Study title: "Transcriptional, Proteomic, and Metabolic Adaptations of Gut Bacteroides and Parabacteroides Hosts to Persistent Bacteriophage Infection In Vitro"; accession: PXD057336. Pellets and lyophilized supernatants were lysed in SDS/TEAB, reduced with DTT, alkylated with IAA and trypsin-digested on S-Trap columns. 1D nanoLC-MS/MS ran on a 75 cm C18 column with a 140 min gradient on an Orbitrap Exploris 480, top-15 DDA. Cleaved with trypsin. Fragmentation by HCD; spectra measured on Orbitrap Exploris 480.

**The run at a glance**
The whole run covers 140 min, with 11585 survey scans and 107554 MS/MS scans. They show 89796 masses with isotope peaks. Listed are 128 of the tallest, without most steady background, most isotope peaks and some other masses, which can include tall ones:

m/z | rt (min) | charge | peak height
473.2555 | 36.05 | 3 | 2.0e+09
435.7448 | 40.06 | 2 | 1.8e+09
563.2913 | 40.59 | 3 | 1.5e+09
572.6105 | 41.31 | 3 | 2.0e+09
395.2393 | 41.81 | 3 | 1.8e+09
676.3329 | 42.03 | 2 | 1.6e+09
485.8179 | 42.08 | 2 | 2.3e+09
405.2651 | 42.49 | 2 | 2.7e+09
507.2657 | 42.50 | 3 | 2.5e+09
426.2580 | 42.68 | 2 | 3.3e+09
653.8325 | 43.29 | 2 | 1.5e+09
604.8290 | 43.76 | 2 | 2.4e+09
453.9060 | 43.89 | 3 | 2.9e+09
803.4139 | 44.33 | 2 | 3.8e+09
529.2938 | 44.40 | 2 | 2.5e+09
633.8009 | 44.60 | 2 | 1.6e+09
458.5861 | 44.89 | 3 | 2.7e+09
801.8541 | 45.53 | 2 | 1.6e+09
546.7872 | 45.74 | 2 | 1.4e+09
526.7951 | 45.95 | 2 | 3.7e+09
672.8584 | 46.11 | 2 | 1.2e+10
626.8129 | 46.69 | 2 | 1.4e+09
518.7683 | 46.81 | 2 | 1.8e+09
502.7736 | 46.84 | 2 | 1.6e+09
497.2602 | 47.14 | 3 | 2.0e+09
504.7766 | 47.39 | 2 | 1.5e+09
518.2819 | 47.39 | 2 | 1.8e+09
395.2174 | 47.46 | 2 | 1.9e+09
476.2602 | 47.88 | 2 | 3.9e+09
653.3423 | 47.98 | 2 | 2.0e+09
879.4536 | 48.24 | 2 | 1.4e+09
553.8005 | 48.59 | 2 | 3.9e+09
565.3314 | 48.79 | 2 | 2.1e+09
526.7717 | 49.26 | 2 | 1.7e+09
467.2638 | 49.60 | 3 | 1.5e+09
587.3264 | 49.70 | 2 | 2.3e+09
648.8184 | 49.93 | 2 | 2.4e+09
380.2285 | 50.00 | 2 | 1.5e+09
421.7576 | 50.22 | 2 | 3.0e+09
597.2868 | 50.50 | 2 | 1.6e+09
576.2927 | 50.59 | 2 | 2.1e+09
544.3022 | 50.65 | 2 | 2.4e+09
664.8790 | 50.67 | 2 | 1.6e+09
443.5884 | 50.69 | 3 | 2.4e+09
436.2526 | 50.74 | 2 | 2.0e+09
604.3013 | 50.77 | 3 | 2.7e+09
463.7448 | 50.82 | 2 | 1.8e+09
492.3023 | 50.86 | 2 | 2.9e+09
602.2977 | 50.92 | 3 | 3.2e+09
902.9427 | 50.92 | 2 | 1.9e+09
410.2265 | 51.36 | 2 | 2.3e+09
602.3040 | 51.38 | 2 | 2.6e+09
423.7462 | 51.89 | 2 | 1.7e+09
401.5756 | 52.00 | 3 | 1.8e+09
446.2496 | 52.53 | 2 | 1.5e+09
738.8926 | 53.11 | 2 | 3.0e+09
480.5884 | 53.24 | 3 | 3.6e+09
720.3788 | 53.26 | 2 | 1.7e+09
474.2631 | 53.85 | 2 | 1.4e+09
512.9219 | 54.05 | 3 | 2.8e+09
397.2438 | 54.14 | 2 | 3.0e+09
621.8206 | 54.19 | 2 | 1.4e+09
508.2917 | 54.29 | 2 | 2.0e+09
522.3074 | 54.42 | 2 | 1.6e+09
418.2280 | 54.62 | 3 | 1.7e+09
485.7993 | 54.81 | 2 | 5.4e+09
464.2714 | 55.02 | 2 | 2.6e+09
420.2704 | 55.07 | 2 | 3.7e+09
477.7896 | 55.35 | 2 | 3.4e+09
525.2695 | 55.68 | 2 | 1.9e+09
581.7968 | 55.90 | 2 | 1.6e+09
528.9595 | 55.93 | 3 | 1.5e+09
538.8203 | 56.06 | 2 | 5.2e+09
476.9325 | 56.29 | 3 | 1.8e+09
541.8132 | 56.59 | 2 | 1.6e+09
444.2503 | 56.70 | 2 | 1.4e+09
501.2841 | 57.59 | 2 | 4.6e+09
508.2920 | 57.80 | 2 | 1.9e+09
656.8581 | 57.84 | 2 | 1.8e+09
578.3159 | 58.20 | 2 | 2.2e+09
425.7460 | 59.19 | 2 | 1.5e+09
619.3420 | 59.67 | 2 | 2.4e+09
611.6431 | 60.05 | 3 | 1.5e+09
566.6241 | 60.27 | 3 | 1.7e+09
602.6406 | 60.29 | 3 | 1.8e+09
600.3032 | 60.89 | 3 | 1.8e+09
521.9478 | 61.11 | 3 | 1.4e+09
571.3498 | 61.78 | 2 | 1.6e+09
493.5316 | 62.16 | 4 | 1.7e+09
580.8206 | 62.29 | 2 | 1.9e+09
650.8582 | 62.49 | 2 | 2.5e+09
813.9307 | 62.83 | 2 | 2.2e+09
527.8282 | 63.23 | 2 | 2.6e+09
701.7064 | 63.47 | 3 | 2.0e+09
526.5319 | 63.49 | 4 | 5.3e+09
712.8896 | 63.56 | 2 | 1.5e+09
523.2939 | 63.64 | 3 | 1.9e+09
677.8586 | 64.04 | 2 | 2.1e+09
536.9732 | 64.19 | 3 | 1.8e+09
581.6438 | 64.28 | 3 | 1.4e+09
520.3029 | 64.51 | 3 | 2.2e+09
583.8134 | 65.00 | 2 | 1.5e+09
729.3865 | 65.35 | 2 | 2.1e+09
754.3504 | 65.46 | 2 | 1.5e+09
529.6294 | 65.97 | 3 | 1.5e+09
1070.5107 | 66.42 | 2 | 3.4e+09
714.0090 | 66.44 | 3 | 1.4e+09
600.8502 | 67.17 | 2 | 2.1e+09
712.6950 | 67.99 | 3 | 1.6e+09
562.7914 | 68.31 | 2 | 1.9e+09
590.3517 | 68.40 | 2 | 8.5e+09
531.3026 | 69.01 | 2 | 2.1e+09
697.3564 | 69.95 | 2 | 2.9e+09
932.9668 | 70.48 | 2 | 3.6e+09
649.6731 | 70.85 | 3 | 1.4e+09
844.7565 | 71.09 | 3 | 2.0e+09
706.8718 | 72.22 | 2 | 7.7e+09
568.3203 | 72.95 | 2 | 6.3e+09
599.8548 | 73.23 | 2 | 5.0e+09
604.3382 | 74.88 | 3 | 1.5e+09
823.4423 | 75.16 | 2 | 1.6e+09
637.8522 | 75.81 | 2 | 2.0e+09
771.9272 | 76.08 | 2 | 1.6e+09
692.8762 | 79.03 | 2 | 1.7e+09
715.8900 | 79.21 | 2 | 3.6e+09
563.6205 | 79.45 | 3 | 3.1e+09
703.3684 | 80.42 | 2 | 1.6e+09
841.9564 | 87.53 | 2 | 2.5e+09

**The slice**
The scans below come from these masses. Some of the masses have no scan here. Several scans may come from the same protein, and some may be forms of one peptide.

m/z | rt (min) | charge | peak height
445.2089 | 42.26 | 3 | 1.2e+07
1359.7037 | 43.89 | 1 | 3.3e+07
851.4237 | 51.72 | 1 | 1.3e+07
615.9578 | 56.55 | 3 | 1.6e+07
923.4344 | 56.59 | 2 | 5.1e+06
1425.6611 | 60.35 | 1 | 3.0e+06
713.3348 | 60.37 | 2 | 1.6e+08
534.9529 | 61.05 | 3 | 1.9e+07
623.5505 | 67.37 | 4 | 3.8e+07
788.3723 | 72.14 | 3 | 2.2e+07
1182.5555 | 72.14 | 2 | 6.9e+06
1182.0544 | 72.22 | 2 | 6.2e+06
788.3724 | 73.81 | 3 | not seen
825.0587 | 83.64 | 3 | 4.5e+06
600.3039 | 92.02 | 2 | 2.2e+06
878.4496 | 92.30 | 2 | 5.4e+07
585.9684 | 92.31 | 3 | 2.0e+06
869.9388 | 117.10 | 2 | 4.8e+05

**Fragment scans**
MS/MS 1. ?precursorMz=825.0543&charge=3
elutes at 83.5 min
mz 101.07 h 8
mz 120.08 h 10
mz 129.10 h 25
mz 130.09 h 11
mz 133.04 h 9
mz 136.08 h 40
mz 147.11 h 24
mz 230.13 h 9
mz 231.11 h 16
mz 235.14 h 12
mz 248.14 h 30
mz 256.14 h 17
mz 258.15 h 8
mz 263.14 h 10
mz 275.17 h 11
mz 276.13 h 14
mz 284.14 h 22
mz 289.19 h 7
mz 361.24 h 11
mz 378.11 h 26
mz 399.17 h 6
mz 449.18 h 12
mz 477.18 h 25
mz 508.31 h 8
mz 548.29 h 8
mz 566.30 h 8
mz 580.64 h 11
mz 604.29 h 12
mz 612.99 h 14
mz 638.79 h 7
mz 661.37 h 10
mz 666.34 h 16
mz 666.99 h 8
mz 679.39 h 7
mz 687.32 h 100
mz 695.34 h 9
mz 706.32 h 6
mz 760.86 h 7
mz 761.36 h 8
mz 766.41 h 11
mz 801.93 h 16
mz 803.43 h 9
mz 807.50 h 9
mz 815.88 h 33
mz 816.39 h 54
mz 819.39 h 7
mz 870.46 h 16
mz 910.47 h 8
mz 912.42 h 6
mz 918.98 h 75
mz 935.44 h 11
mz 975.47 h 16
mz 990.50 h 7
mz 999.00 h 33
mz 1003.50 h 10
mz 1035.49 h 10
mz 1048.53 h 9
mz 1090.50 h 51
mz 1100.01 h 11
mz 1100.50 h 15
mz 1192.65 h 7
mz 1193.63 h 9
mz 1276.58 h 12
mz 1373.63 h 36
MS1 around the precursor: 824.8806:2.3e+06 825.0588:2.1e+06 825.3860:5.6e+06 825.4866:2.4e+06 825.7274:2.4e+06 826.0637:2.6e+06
Candidates:
- C(+39.99)AYVC(+57.02)PHASIRPFVLDAEEQK (70%)
From: Pyruvate:ferredoxin (Flavodoxin) oxidoreductase (nifJ, A0AAQ0LLQ6, Bacteroides intestinalis), if the peptide is right
Identified fragments: 101.07 Q immonium; 120.08 F immonium; 129.10 y1-H2O; 130.09 y1-NH3; 133.04 C(cam) immonium; 136.08 Y immonium; 147.11 y1; 258.15 y2-NH3; 275.17 y2; 378.11 b3; 449.18 a4; 477.18 b4; 604.29 y5; 766.41 y13 2+; 801.93 y14 2+; 819.39 precursor-NH3 3+; 870.46 y15 2+; 910.47 y16-NH3 2+; 918.98 y16 2+; 935.44 b16 2+; 999.00 y17 2+; 1035.49 b18 2+; 1048.53 y18 2+

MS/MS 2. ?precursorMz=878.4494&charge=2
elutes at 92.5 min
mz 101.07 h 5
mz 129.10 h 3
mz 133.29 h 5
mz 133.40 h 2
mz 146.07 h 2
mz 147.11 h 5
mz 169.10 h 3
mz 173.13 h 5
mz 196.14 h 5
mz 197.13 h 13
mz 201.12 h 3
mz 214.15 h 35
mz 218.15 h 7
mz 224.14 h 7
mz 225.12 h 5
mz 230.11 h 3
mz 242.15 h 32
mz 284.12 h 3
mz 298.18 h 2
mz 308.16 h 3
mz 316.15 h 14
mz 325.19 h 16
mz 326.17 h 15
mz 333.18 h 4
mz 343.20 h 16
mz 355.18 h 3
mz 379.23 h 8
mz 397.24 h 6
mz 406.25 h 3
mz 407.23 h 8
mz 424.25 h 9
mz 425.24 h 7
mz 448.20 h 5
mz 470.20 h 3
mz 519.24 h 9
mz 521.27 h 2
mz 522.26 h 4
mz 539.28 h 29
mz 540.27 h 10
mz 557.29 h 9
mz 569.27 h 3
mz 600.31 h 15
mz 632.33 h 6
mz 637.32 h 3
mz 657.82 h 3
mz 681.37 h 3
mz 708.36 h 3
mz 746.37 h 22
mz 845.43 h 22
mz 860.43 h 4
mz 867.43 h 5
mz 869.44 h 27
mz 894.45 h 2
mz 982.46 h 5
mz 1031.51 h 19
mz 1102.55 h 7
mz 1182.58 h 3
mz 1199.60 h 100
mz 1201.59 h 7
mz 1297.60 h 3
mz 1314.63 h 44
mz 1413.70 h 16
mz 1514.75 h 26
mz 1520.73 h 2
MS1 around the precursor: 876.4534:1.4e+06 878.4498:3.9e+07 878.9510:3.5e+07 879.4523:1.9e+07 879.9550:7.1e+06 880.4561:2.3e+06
Candidates:
- QLTVDPAWVNLADDAK (99%)
From: Pyruvate:ferredoxin (Flavodoxin) oxidoreductase (nifJ, A0AAQ0LLQ6, Bacteroides intestinalis)
Identified fragments: 101.07 a1; 129.10 y1-H2O; 147.11 y1; 169.10 int(PA); 201.12 y2-NH3; 214.15 a2; 218.15 y2; 224.14 b2-H2O; 225.12 b2-NH3; 242.15 b2; 284.12 int(DPA); 316.15 y3-NH3; 325.19 b3-H2O; 326.17 b3-NH3; 333.18 y3; 343.20 b3; 355.18 int(PAW); 424.25 b4-H2O; 425.24 b4-NH3; 448.20 y4; 470.20 int(DPAW); 519.24 y5; 539.28 b5-H2O; 557.29 b5; 600.31 y11 2+; 632.33 y6; 637.32 b6-NH3; 657.82 y12 2+; 681.37 int(PAWVNL); 708.36 b7-NH3; 746.37 y7; 845.43 y8; 869.44 precursor-H2O 2+; 1031.51 y9; 1102.55 y10; 1182.58 y11-NH3; 1199.60 y11; 1297.60 y12-NH3; 1314.63 y12; 1413.70 y13; 1514.75 y14; 1520.73 b14-H2O

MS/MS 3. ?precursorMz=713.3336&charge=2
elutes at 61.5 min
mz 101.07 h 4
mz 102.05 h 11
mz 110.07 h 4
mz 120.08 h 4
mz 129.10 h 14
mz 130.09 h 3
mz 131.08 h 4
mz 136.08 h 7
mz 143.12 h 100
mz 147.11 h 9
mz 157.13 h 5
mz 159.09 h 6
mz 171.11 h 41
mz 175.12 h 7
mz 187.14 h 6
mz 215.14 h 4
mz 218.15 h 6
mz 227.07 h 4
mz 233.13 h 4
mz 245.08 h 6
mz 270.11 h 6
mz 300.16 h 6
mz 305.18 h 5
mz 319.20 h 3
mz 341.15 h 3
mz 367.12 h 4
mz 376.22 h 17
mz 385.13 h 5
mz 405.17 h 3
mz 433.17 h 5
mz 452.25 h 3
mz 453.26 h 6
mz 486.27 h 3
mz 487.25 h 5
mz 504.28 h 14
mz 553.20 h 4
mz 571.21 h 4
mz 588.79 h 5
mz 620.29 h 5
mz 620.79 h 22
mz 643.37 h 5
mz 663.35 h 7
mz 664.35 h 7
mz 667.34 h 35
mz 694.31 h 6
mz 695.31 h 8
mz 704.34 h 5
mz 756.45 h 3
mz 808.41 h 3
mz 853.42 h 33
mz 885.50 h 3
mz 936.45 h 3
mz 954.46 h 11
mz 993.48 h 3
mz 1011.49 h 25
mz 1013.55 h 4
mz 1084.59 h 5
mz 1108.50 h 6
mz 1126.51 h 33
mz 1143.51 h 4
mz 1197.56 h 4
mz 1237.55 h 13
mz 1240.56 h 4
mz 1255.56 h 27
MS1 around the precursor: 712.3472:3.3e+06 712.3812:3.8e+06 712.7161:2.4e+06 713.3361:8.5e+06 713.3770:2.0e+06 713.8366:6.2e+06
Candidates:
- GIEDGTWYQGTAK (99%)
From: Pyruvate:ferredoxin (Flavodoxin) oxidoreductase (nifJ, A0AAQ0LLQ6, Bacteroides intestinalis)
Identified fragments: 101.07 Q immonium; 102.05 E immonium; 129.10 y1-H2O; 130.09 y1-NH3; 136.08 Y immonium; 143.12 a2; 147.11 y1; 159.09 W immonium; 171.11 b2; 218.15 y2; 227.07 int(ED-H2O); 245.08 int(ED); 300.16 b3; 319.20 y3; 376.22 y4; 486.27 y5-H2O; 487.25 y5-NH3; 504.28 y5; 667.34 y6; 704.34 precursor-H2O 2+; 853.42 y7; 954.46 y8; 993.48 y9-H2O; 1011.49 y9; 1108.50 y10-H2O; 1126.51 y10; 1237.55 y11-H2O; 1255.56 y11

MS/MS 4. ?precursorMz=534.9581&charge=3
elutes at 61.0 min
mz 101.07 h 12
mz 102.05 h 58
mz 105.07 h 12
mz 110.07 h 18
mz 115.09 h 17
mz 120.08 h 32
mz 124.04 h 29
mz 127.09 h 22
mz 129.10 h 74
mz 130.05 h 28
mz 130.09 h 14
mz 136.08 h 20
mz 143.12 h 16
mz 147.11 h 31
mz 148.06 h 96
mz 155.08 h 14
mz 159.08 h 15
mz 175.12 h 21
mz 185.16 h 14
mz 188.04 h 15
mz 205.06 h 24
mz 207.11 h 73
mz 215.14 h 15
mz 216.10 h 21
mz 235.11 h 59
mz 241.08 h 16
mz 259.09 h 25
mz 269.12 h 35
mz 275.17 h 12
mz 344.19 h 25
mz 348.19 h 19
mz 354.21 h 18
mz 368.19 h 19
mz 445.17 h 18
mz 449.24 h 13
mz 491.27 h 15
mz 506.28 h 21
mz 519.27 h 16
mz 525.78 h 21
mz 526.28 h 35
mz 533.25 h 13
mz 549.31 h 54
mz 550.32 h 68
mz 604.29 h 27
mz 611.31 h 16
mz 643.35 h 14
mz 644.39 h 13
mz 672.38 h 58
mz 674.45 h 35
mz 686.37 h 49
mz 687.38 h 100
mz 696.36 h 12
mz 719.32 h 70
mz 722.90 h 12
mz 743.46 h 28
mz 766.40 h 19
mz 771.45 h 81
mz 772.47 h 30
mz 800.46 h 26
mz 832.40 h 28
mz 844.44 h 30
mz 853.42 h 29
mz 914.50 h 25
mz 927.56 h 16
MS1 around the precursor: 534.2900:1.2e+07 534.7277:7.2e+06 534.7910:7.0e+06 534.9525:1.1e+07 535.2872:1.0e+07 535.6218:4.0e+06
Candidates:
- ASIRPFVLDAEEQK (90%)
From: Pyruvate:ferredoxin (Flavodoxin) oxidoreductase (nifJ, A0AAQ0LLQ6, Bacteroides intestinalis)
Identified fragments: 101.07 Q immonium; 102.05 E immonium; 120.08 F immonium; 129.10 y1-H2O; 130.09 y1-NH3; 147.11 y1; 159.08 b2; 275.17 y2; 491.27 b9-H2O 2+; 533.25 y4; 604.29 y5; 644.39 a6; 672.38 b6; 719.32 y6; 722.90 y12 2+; 743.46 a7; 766.40 y13 2+; 771.45 b7; 832.40 y7

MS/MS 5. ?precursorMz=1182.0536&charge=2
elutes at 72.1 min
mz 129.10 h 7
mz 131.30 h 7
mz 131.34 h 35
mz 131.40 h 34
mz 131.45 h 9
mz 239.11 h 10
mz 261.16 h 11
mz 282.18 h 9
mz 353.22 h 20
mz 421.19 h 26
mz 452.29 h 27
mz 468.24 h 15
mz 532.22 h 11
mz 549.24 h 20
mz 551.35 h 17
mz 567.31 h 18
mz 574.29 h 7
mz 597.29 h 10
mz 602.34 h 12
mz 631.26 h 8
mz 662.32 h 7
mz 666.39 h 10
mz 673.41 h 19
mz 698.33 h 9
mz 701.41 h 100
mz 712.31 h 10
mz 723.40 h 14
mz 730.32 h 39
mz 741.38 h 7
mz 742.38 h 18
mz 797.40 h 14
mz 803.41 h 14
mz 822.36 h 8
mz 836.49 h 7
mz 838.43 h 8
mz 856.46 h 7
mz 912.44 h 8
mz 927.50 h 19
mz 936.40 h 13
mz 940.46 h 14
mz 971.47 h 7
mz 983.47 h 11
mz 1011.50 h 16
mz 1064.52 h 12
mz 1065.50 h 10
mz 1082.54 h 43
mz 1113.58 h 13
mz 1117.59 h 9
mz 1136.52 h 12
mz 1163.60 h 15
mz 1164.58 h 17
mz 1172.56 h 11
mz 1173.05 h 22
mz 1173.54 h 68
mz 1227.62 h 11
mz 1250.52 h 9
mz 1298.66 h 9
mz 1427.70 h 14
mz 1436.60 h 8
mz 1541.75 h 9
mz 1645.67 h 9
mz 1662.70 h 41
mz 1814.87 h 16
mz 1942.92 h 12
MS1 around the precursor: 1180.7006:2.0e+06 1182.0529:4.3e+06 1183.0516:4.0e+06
Candidates:
- RGVAAFVPEWNAENC(+57.02)IQC(+57.02)NK (99%)
From: Pyruvate:ferredoxin (Flavodoxin) oxidoreductase (nifJ, A0AAQ0LLQ6, Bacteroides intestinalis)
Identified fragments: 129.10 y1-H2O; 261.16 y2; 421.19 y3; 532.22 y4-NH3; 549.24 y4; 602.34 b6; 662.32 y5; 673.41 a7; 701.41 b7; 822.36 y6; 927.50 b9; 936.40 y7; 1113.58 b10; 1173.05 precursor-H2O 2+; 1173.54 precursor-NH3 2+; 1227.62 b11; 1250.52 y10; 1298.66 b12; 1427.70 b13; 1436.60 y11; 1541.75 b14; 1645.67 y13-NH3; 1662.70 y13; 1814.87 b16; 1942.92 b17

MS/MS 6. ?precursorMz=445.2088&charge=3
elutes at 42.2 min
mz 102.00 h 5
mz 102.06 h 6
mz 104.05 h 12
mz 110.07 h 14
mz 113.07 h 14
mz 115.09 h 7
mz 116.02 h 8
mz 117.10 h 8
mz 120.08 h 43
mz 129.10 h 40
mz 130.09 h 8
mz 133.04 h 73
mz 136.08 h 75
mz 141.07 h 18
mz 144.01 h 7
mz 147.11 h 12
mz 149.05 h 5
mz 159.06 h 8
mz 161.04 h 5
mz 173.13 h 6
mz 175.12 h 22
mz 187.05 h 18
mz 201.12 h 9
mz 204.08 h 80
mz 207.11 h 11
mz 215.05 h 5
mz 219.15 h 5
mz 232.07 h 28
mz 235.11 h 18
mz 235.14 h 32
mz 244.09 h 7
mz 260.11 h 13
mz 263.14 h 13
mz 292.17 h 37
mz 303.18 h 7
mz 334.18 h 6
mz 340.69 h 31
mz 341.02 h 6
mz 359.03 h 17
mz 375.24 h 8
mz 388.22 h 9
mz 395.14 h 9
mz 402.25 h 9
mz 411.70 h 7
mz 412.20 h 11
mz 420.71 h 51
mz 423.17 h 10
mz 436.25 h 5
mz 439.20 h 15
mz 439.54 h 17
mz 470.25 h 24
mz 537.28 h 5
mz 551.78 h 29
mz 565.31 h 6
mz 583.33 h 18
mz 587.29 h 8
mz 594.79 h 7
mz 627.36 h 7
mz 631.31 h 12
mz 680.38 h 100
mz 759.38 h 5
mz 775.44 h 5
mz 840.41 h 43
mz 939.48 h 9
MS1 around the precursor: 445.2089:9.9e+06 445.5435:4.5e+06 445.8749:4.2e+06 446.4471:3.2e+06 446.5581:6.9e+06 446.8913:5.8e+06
Candidates:
- C(+57.02)AYVC(+57.02)PHASIR (99%)
From: Pyruvate:ferredoxin (Flavodoxin) oxidoreductase (nifJ, A0AAQ0LLQ6, Bacteroides intestinalis)
Identified fragments: 110.07 H immonium; 133.04 a1; 136.08 Y immonium; 173.13 int(SI-CO); 175.12 y1; 201.12 int(SI); 204.08 a2; 207.11 int(AY-CO); 232.07 b2; 235.11 int(AY); 235.14 int(YV-CO); 260.11 int(VC(+57.02)); 263.14 int(YV); 292.17 y5 2+; 334.18 int(AYV); 340.69 y6 2+; 375.24 y3; 395.14 b3; 411.70 y7-H2O 2+; 412.20 y7-NH3 2+; 420.71 y7 2+; 423.17 int(YVC(+57.02)); 439.20 precursor-H2O 3+; 439.54 precursor-H2O 3+ iso1; 470.25 y8 2+; 551.78 y9 2+; 583.33 y5; 587.29 y10 2+; 680.38 y6; 840.41 y7; 939.48 y8

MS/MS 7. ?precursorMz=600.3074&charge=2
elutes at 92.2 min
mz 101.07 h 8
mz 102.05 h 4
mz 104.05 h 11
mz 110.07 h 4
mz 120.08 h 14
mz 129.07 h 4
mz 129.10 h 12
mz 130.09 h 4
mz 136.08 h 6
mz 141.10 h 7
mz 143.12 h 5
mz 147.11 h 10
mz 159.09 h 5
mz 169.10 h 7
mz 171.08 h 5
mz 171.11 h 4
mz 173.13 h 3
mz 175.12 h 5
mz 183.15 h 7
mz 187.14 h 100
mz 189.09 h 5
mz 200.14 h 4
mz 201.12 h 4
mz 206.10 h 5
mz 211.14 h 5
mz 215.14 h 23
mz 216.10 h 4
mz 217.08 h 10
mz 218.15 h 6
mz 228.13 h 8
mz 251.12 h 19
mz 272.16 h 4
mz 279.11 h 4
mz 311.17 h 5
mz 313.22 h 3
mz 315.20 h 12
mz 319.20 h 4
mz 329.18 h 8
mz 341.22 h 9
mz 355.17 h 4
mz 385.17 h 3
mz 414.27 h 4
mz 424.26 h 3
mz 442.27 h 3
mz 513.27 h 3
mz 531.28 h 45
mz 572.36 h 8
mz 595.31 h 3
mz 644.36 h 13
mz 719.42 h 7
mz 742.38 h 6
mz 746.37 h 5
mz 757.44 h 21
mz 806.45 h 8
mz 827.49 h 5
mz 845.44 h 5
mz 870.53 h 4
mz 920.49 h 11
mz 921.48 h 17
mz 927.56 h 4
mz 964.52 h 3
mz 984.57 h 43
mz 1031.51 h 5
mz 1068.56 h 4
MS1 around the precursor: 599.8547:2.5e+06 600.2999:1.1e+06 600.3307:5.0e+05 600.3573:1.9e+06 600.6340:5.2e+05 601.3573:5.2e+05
Against scan 2, the neutral mass is about 556.28 Da lighter. Shared peaks include scan 2's y1, y2, y7, y8 and y9.
Candidates:
- PAWVNLADDAK (75%)
From: Pyruvate:ferredoxin (Flavodoxin) oxidoreductase (nifJ, A0AAQ0LLQ6, Bacteroides intestinalis), if the peptide is right
Identified fragments: 129.10 y1-H2O; 130.09 y1-NH3; 141.10 a2; 147.11 y1; 159.09 W immonium; 169.10 b2; 200.14 y2-H2O; 201.12 y2-NH3; 218.15 y2; 251.12 y5-H2O 2+; 355.17 b3; 746.37 y7; 845.44 y8; 1031.51 y9

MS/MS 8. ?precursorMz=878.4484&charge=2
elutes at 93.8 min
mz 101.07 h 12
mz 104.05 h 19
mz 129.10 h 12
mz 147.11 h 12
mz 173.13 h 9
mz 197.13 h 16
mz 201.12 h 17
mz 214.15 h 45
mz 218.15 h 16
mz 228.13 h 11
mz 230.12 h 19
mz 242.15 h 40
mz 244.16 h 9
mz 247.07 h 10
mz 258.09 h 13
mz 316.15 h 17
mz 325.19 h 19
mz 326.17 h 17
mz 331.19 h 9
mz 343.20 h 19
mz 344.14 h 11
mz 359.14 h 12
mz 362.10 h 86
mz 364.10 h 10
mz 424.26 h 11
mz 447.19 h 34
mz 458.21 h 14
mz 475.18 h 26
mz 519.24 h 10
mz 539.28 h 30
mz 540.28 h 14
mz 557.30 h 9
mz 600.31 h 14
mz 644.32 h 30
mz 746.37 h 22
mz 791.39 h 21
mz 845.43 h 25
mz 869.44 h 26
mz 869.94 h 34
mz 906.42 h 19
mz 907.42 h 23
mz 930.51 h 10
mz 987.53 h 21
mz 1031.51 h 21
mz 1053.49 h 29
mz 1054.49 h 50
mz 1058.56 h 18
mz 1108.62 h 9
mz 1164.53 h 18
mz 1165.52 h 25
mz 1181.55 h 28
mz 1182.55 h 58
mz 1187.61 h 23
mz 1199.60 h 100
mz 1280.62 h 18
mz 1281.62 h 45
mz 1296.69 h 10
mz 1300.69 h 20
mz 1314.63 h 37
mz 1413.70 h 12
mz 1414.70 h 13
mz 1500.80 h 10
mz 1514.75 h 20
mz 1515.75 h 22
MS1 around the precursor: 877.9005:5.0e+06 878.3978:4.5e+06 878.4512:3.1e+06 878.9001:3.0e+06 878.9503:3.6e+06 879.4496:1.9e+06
The same precursor as scan 2. Shared peaks include that scan's y7, y8, y9, y11, y11 2+, y12, y13 and y14.
Candidates:
- QLTVDPAWVNLADDAK (99%)
From: Pyruvate:ferredoxin (Flavodoxin) oxidoreductase (nifJ, A0AAQ0LLQ6, Bacteroides intestinalis)
Identified fragments: 101.07 a1; 129.10 y1-H2O; 147.11 y1; 201.12 y2-NH3; 214.15 a2; 218.15 y2; 228.13 int(NL); 242.15 b2; 316.15 y3-NH3; 325.19 b3-H2O; 326.17 b3-NH3; 343.20 b3; 424.26 b4-H2O; 519.24 y5; 539.28 b5-H2O; 557.30 b5; 600.31 y11 2+; 746.37 y7; 845.43 y8; 869.44 precursor-H2O 2+; 869.94 precursor-H2O 2+ iso1; 1031.51 y9; 1199.60 y11; 1314.63 y12; 1413.70 y13; 1414.70 y13 iso1; 1514.75 y14; 1515.75 y14 iso1
Likely interfering peptide: MDDIVQFDFPTDSPK (2+, m/z 877.89): 244.16 y2; 247.07 b2; 362.10 b3; 475.18 b4; 644.32 y6; 791.39 y7; 906.42 y8; 1053.49 y9; 1181.55 y10; 1280.62 y11

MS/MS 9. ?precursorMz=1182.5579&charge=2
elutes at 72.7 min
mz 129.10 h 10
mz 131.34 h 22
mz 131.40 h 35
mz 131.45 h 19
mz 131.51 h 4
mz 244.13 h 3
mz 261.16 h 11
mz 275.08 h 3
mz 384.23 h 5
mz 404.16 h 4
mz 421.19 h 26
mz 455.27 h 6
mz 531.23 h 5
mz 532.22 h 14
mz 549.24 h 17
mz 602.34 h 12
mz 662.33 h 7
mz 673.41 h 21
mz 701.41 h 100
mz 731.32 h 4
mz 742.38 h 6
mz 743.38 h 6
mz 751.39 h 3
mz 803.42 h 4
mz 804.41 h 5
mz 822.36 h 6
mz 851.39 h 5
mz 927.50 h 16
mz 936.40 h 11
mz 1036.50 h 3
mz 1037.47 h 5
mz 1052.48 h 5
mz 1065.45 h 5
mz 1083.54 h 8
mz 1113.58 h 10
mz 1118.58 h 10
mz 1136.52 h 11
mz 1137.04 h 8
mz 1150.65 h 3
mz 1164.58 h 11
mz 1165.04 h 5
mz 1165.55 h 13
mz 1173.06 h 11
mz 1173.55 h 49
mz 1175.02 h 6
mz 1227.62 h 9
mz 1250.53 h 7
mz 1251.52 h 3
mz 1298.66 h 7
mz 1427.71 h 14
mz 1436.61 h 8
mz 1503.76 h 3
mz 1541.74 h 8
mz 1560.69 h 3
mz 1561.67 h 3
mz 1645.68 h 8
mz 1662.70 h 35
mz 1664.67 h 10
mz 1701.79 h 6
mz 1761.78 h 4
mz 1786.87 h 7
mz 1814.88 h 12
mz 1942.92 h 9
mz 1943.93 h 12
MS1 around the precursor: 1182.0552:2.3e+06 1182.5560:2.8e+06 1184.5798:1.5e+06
Candidates:
- RGVAAFVPEWNAENC(+57.02)IQC(+57.02)NK at M+1 (99%)
From: Pyruvate:ferredoxin (Flavodoxin) oxidoreductase (nifJ, A0AAQ0LLQ6, Bacteroides intestinalis)
Identified fragments: 129.10 y1-H2O; 244.13 y2-NH3; 261.16 y2; 275.08 int(NC(+57.02)); 384.23 b4; 404.16 y3-NH3; 421.19 y3; 455.27 b5; 531.23 y4-H2O; 532.22 y4-NH3; 549.24 y4; 602.34 b6; 662.33 y5; 673.41 a7; 701.41 b7; 822.36 y6; 851.39 b15 2+; 927.50 b9; 936.40 y7; 1065.45 y8; 1113.58 b10; 1173.06 precursor-H2O 2+; 1173.55 precursor-NH3 2+; 1227.62 b11; 1250.53 y10; 1298.66 b12; 1427.71 b13; 1436.61 y11; 1541.74 b14; 1645.68 y13-NH3; 1662.70 y13; 1701.79 b15; 1761.78 y14; 1786.87 a16; 1814.88 b16; 1942.92 b17; 1943.93 b17 iso1

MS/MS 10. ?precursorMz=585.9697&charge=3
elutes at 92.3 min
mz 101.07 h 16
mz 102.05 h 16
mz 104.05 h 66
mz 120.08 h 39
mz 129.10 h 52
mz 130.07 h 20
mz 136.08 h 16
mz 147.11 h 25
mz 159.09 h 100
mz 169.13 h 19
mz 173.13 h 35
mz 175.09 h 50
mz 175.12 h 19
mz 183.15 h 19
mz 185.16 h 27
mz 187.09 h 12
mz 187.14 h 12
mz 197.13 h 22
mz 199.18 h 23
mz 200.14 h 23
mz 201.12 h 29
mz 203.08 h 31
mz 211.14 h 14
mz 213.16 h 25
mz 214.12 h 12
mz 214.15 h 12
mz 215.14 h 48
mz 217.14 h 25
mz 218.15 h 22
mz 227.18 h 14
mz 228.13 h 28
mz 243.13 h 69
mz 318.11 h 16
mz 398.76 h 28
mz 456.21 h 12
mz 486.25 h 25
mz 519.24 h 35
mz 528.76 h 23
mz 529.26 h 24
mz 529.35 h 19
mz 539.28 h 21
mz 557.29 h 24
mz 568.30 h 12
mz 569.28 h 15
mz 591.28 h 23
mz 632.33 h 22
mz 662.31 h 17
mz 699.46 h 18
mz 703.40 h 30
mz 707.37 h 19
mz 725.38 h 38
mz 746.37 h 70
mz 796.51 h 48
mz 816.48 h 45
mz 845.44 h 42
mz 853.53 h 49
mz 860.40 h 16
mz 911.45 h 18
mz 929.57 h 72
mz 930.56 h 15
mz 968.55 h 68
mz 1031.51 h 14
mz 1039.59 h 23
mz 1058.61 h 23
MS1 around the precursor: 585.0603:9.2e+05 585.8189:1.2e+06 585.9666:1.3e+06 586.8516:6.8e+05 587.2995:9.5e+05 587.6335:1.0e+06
The same neutral mass as scan 2, in a different charge state and at about the same time. Recurring here: that scan's y1, y2, y5, y6, y7 and y9.
Candidates:
- QLTVDPAWVNLADDAK (99%)
From: Pyruvate:ferredoxin (Flavodoxin) oxidoreductase (nifJ, A0AAQ0LLQ6, Bacteroides intestinalis)
Identified fragments: 101.07 a1; 129.10 y1-H2O; 147.11 y1; 159.09 W immonium; 200.14 y2-H2O; 201.12 y2-NH3; 214.15 a2; 218.15 y2; 519.24 y5; 539.28 b5-H2O; 632.33 y6; 707.37 b7-H2O; 725.38 b7; 746.37 y7; 911.45 b8; 1031.51 y9
Likely interfering peptide: MADGPLGGLLAR (2+, m/z 585.82): 175.12 y1; 203.08 b2; 318.11 b3; 529.35 y5; 796.51 y8; 853.53 y9; 968.55 y10; 1039.59 y11

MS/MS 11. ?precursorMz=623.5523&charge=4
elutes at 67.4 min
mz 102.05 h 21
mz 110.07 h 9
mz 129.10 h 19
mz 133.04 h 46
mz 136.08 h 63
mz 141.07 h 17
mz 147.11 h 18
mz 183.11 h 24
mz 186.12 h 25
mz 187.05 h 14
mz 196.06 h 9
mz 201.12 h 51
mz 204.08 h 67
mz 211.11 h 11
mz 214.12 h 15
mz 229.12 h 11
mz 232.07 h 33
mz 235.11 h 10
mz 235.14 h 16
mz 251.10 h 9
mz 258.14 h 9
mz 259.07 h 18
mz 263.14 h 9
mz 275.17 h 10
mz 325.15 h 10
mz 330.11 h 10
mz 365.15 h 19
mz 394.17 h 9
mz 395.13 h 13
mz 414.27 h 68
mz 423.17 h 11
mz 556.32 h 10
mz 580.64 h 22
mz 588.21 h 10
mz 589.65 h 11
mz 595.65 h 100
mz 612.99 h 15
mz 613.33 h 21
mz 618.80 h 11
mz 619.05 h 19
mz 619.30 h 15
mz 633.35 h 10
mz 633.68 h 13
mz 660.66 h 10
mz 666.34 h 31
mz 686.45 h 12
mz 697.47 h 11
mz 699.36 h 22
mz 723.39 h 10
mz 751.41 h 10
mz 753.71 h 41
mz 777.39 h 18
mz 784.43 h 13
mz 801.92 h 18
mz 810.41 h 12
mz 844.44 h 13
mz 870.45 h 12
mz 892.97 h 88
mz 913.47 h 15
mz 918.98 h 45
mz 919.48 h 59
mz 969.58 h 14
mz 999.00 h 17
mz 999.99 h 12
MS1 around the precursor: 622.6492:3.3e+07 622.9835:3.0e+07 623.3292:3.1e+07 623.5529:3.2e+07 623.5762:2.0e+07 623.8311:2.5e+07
Candidates:
- C(+57.02)AYVC(+57.02)PHASIRPFVLDAEEQK at M+1 (90%)
From: Pyruvate:ferredoxin (Flavodoxin) oxidoreductase (nifJ, A0AAQ0LLQ6, Bacteroides intestinalis)
Identified fragments: 102.05 E immonium; 110.07 H immonium; 129.10 y1-H2O; 133.04 a1; 136.08 Y immonium; 147.11 y1; 204.08 a2; 232.07 b2; 258.14 y2-NH3; 275.17 y2; 395.13 b3; 423.17 int(YVC(+57.02)); 580.64 y15 3+; 612.99 y16 3+; 613.33 y16 3+ iso1; 618.80 precursor-H2O 4+; 619.05 precursor-NH3 4+; 619.30 precursor-NH3 4+ iso1; 666.34 y17 3+; 699.36 y18 3+; 753.71 y19 3+; 777.39 y20 3+; 801.92 y14 2+; 870.45 y15 2+; 918.98 y16 2+; 919.48 y16 2+ iso1; 999.00 y17 2+

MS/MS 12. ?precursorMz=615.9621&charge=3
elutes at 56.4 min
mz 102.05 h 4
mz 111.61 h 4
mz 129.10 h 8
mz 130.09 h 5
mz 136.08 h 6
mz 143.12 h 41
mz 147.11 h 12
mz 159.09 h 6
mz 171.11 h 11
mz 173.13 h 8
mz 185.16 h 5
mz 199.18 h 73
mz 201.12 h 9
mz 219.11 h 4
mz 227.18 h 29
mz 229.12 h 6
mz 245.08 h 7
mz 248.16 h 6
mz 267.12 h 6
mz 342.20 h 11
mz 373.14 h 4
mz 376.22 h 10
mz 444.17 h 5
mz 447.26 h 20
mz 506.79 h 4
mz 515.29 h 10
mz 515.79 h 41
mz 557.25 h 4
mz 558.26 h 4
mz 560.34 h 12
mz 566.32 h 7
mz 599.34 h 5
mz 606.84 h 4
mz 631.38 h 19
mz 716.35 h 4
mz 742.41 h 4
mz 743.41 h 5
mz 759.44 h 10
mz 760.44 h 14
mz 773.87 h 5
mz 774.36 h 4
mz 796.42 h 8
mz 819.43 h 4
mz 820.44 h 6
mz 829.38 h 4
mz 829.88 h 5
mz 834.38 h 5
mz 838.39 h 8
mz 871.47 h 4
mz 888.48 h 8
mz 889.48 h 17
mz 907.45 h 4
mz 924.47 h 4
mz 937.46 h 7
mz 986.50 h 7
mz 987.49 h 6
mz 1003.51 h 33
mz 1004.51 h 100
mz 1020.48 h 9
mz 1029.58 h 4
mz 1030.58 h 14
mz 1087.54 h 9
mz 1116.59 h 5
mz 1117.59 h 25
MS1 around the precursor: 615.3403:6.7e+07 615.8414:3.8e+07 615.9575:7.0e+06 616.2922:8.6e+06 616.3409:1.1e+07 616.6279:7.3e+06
Compared with scan 3, this peptide measures about 420.21 Da heavier. Shared peaks include that scan's b2 and y1. Moved by the same mass: that scan's y4 to 796.42 (y7 here), y5 to 924.47 (y8 here), y6 to 1087.54 (y9 here).
Candidates:
- GIEDGTWYQGTAKYEK (90%)
From: Pyruvate:ferredoxin (Flavodoxin) oxidoreductase (nifJ, A0AAQ0LLQ6, Bacteroides intestinalis)
Identified fragments: 102.05 E immonium; 129.10 y1-H2O; 130.09 y1-NH3; 136.08 Y immonium; 143.12 a2; 147.11 y1; 159.09 W immonium; 171.11 b2; 716.35 y12 2+; 773.87 y13 2+; 796.42 y7; 829.38 y14-H2O 2+; 829.88 y14-NH3 2+; 838.39 y14 2+; 907.45 y8-NH3; 924.47 y8; 1087.54 y9
Likely interfering peptide: ILDEQAIAGATK (2+, m/z 615.34): 227.18 b2; 248.16 y2; 342.20 b3; 376.22 y4; 447.26 y5; 560.34 y6; 631.38 y7; 759.44 y8; 888.48 y9; 1003.51 y10; 1116.59 y11

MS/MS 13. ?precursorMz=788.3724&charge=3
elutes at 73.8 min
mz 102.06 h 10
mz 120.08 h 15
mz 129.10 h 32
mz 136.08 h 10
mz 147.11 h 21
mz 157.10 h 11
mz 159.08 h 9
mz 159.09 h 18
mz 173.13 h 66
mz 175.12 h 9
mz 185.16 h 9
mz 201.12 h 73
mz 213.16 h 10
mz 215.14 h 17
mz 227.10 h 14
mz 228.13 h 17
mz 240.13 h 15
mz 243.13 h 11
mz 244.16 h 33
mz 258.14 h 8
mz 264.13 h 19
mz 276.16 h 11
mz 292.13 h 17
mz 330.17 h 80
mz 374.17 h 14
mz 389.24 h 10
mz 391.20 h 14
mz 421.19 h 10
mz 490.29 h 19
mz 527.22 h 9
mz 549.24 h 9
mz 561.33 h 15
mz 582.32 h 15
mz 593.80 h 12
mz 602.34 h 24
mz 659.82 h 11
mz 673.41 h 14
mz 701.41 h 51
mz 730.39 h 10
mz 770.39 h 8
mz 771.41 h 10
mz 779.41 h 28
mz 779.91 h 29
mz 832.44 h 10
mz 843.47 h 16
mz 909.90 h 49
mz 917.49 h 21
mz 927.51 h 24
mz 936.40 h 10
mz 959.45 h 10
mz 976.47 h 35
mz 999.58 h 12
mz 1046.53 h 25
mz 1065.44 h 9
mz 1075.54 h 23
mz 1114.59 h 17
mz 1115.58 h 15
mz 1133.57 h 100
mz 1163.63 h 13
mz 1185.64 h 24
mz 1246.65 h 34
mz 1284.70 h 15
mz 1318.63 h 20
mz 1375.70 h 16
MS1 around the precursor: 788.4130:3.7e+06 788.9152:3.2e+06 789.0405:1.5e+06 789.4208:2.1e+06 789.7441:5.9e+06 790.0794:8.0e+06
Same neutral mass as scan 5, at another charge, but 2 min later. Recurring here: scan 5's b6, b7, b9, y3, y4 and y7.
Candidates:
- RGVAAFVPEWNAENC(+57.02)IQC(+57.02)NK (90%)
From: Pyruvate:ferredoxin (Flavodoxin) oxidoreductase (nifJ, A0AAQ0LLQ6, Bacteroides intestinalis)
Identified fragments: 102.06 E immonium; 120.08 F immonium; 129.10 y1-H2O; 147.11 y1; 159.09 W immonium; 421.19 y3; 549.24 y4; 602.34 b6; 673.41 a7; 701.41 b7; 927.51 b9; 936.40 y7; 1065.44 y8
Likely interfering peptide: SLEISEENLATIEK (2+, m/z 788.41): 201.12 b2; 276.16 y2; 330.17 b3; 389.24 y3; 490.29 y4; 561.33 y5; 917.49 y8; 1046.53 y9; 1133.57 y10; 1246.65 y11; 1375.70 y12

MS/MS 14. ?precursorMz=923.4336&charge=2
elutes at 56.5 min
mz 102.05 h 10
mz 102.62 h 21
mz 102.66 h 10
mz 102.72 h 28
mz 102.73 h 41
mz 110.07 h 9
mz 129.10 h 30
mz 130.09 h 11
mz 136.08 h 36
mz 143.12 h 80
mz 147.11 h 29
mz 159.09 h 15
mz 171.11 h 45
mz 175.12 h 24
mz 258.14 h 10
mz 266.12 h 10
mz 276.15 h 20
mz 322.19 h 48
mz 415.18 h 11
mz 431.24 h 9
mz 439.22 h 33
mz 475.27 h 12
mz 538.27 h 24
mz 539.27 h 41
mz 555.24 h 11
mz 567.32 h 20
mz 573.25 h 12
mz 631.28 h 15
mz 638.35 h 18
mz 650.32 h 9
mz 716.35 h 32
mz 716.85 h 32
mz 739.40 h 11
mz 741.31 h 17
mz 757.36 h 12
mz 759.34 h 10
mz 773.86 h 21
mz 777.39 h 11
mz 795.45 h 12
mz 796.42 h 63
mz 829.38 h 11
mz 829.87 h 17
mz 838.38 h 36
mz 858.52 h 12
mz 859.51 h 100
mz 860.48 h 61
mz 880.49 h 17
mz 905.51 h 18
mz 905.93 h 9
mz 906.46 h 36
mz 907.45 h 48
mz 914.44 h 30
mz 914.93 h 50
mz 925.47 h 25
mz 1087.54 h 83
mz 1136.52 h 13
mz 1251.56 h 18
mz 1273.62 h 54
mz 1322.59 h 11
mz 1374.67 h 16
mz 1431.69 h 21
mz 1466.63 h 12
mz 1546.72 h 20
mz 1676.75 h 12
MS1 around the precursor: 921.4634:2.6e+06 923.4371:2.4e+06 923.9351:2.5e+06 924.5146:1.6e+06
Same neutral mass as scan 12, at another charge and at about the same time. Shared peaks include scan 12's b2, y1, y7, y9, y12 2+, y13 2+ and y14 2+.
Candidates:
- GIEDGTWYQGTAKYEK (99%)
From: Pyruvate:ferredoxin (Flavodoxin) oxidoreductase (nifJ, A0AAQ0LLQ6, Bacteroides intestinalis)
Identified fragments: 102.05 E immonium; 129.10 y1-H2O; 130.09 y1-NH3; 136.08 Y immonium; 143.12 a2; 147.11 y1; 159.09 W immonium; 171.11 b2; 258.14 y2-H2O; 276.15 y2; 415.18 b4; 439.22 y3; 555.24 b6-H2O; 567.32 y4; 573.25 b6; 638.35 y5; 716.35 y12 2+; 716.85 y12 2+ iso1; 739.40 y6; 773.86 y13 2+; 796.42 y7; 829.38 y14-H2O 2+; 829.87 y14-NH3 2+; 838.38 y14 2+; 906.46 y8-H2O; 907.45 y8-NH3; 914.44 precursor-H2O 2+; 914.93 precursor-NH3 2+; 1087.54 y9; 1273.62 y10; 1374.67 y11; 1431.69 y12; 1546.72 y13

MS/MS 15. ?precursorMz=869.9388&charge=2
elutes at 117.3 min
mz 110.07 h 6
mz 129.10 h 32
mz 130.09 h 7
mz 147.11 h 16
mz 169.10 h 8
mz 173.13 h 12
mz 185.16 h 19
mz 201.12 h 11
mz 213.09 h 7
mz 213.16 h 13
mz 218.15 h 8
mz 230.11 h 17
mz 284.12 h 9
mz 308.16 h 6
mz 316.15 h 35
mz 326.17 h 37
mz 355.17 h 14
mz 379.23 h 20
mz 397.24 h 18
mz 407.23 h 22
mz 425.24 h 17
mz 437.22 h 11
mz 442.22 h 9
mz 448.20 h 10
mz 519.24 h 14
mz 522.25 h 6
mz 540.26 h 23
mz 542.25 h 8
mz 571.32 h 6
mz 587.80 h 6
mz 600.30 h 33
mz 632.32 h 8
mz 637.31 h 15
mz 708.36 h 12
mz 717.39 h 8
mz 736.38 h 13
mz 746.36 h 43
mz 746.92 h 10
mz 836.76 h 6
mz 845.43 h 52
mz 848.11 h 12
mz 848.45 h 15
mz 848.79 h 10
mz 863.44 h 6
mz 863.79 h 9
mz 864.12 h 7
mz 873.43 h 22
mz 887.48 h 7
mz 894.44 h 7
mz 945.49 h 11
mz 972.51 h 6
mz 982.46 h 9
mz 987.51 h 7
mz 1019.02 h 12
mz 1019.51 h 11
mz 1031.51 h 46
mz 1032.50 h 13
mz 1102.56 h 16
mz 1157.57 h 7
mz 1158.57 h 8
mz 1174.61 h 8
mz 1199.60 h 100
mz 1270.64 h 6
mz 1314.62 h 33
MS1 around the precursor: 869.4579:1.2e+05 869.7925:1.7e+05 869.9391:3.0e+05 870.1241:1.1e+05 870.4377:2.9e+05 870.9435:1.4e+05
Compared with scan 8, the neutral mass is about 17.02 Da lighter. Recurring here: that scan's y2, y5, y7, y8, y9, y11, y11 2+ and y12. Moved by the same mass: that scan's b3 to 326.17, b5 to 540.26.
Candidates:
- (-17.03)-QLTVDPAWVNLADDAK (99%)
From: Pyruvate:ferredoxin (Flavodoxin) oxidoreductase (nifJ, A0AAQ0LLQ6, Bacteroides intestinalis)
Identified fragments: 129.10 y1-H2O; 130.09 y1-NH3; 147.11 y1; 169.10 int(PA); 201.12 y2-NH3; 213.09 int(DP); 218.15 y2; 284.12 int(DPA); 308.16 b3-H2O; 316.15 y3-NH3; 326.17 b3; 355.17 int(PAW); 397.24 a4; 407.23 b4-H2O; 425.24 b4; 448.20 y4; 519.24 y5; 522.25 b5-H2O; 540.26 b5; 600.30 y11 2+; 632.32 y6; 637.31 b6; 708.36 b7; 746.36 y7; 845.43 y8; 1031.51 y9; 1199.60 y11; 1314.62 y12
Likely interfering peptide: VLNDKFGILDGLM(+15.99)TTVHSTTATQK (3+, m/z 869.46): 213.16 b2; 442.22 b4; 717.39 b6; 736.38 y7; 873.43 y8

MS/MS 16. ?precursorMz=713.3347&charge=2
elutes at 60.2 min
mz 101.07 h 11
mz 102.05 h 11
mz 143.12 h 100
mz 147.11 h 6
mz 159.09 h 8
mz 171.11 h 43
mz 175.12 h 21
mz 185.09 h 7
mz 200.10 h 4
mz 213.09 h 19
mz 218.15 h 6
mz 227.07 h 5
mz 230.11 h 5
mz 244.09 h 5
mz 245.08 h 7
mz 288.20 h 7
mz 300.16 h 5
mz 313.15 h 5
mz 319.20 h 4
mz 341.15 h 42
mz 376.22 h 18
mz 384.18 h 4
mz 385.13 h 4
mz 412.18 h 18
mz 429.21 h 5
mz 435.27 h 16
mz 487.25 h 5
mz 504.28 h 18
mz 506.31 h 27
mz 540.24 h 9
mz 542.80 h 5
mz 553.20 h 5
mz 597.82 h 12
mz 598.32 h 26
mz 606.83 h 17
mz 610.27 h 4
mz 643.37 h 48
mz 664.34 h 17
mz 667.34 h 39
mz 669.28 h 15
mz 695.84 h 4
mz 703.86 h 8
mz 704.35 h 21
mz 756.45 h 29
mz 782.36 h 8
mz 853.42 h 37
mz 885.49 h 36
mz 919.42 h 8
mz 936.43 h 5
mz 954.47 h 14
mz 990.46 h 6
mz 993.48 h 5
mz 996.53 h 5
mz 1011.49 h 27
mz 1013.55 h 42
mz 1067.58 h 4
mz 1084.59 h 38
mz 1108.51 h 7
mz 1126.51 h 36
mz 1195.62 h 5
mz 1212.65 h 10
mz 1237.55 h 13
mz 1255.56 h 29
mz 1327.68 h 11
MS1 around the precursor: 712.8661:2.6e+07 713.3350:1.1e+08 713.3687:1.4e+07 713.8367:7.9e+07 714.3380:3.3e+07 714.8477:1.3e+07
Same precursor as scan 3. Shared peaks include scan 3's y4, y5, y6, y7, y8, y9, y10 and y11.
Candidates:
- GIEDGTWYQGTAK (99%)
From: Pyruvate:ferredoxin (Flavodoxin) oxidoreductase (nifJ, A0AAQ0LLQ6, Bacteroides intestinalis)
Identified fragments: 101.07 Q immonium; 102.05 E immonium; 143.12 a2; 147.11 y1; 159.09 W immonium; 171.11 b2; 218.15 y2; 227.07 int(ED-H2O); 230.11 int(GTA); 245.08 int(ED); 300.16 b3; 319.20 y3; 376.22 y4; 487.25 y5-NH3; 504.28 y5; 667.34 y6; 853.42 y7; 954.47 y8; 993.48 y9-H2O; 1011.49 y9; 1108.51 y10-H2O; 1126.51 y10; 1237.55 y11-H2O; 1255.56 y11

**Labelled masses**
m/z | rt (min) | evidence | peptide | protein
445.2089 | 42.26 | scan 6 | C(+57.02)AYVC(+57.02)PHASIR | nifJ
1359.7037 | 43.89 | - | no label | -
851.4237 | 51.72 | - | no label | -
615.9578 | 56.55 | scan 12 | GIEDGTWYQGTAKYEK | nifJ
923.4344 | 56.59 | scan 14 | GIEDGTWYQGTAKYEK | nifJ
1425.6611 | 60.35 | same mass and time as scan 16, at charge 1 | GIEDGTWYQGTAK | nifJ
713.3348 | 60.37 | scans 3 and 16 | GIEDGTWYQGTAK | nifJ
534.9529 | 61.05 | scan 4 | ASIRPFVLDAEEQK | nifJ
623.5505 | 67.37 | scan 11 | C(+57.02)AYVC(+57.02)PHASIRPFVLDAEEQK at M+1 | nifJ
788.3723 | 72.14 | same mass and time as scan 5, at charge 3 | RGVAAFVPEWNAENC(+57.02)IQC(+57.02)NK | nifJ
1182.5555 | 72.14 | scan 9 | RGVAAFVPEWNAENC(+57.02)IQC(+57.02)NK at M+1 | nifJ
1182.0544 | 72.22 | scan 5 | RGVAAFVPEWNAENC(+57.02)IQC(+57.02)NK | nifJ
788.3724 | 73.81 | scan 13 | RGVAAFVPEWNAENC(+57.02)IQC(+57.02)NK | nifJ
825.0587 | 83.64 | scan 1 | C(+39.99)AYVC(+57.02)PHASIRPFVLDAEEQK (uncertain) | nifJ, if the peptide is right
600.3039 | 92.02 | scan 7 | PAWVNLADDAK (uncertain) | nifJ, if the peptide is right
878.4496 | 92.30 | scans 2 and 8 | QLTVDPAWVNLADDAK | nifJ
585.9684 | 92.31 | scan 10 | QLTVDPAWVNLADDAK | nifJ
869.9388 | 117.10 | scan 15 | (-17.03)-QLTVDPAWVNLADDAK | nifJ

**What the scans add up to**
- Scans 2, 3, 4, 5, 6, 8, 9, 10, 11, 12, 13, 14, 15 and 16: 7 peptides of Pyruvate:ferredoxin (Flavodoxin) oxidoreductase (nifJ, A0AAQ0LLQ6, Bacteroides intestinalis). These scans cover residues 614-629 and 660-716 of its 1185 residues. Scans 1 and 7 may belong here too.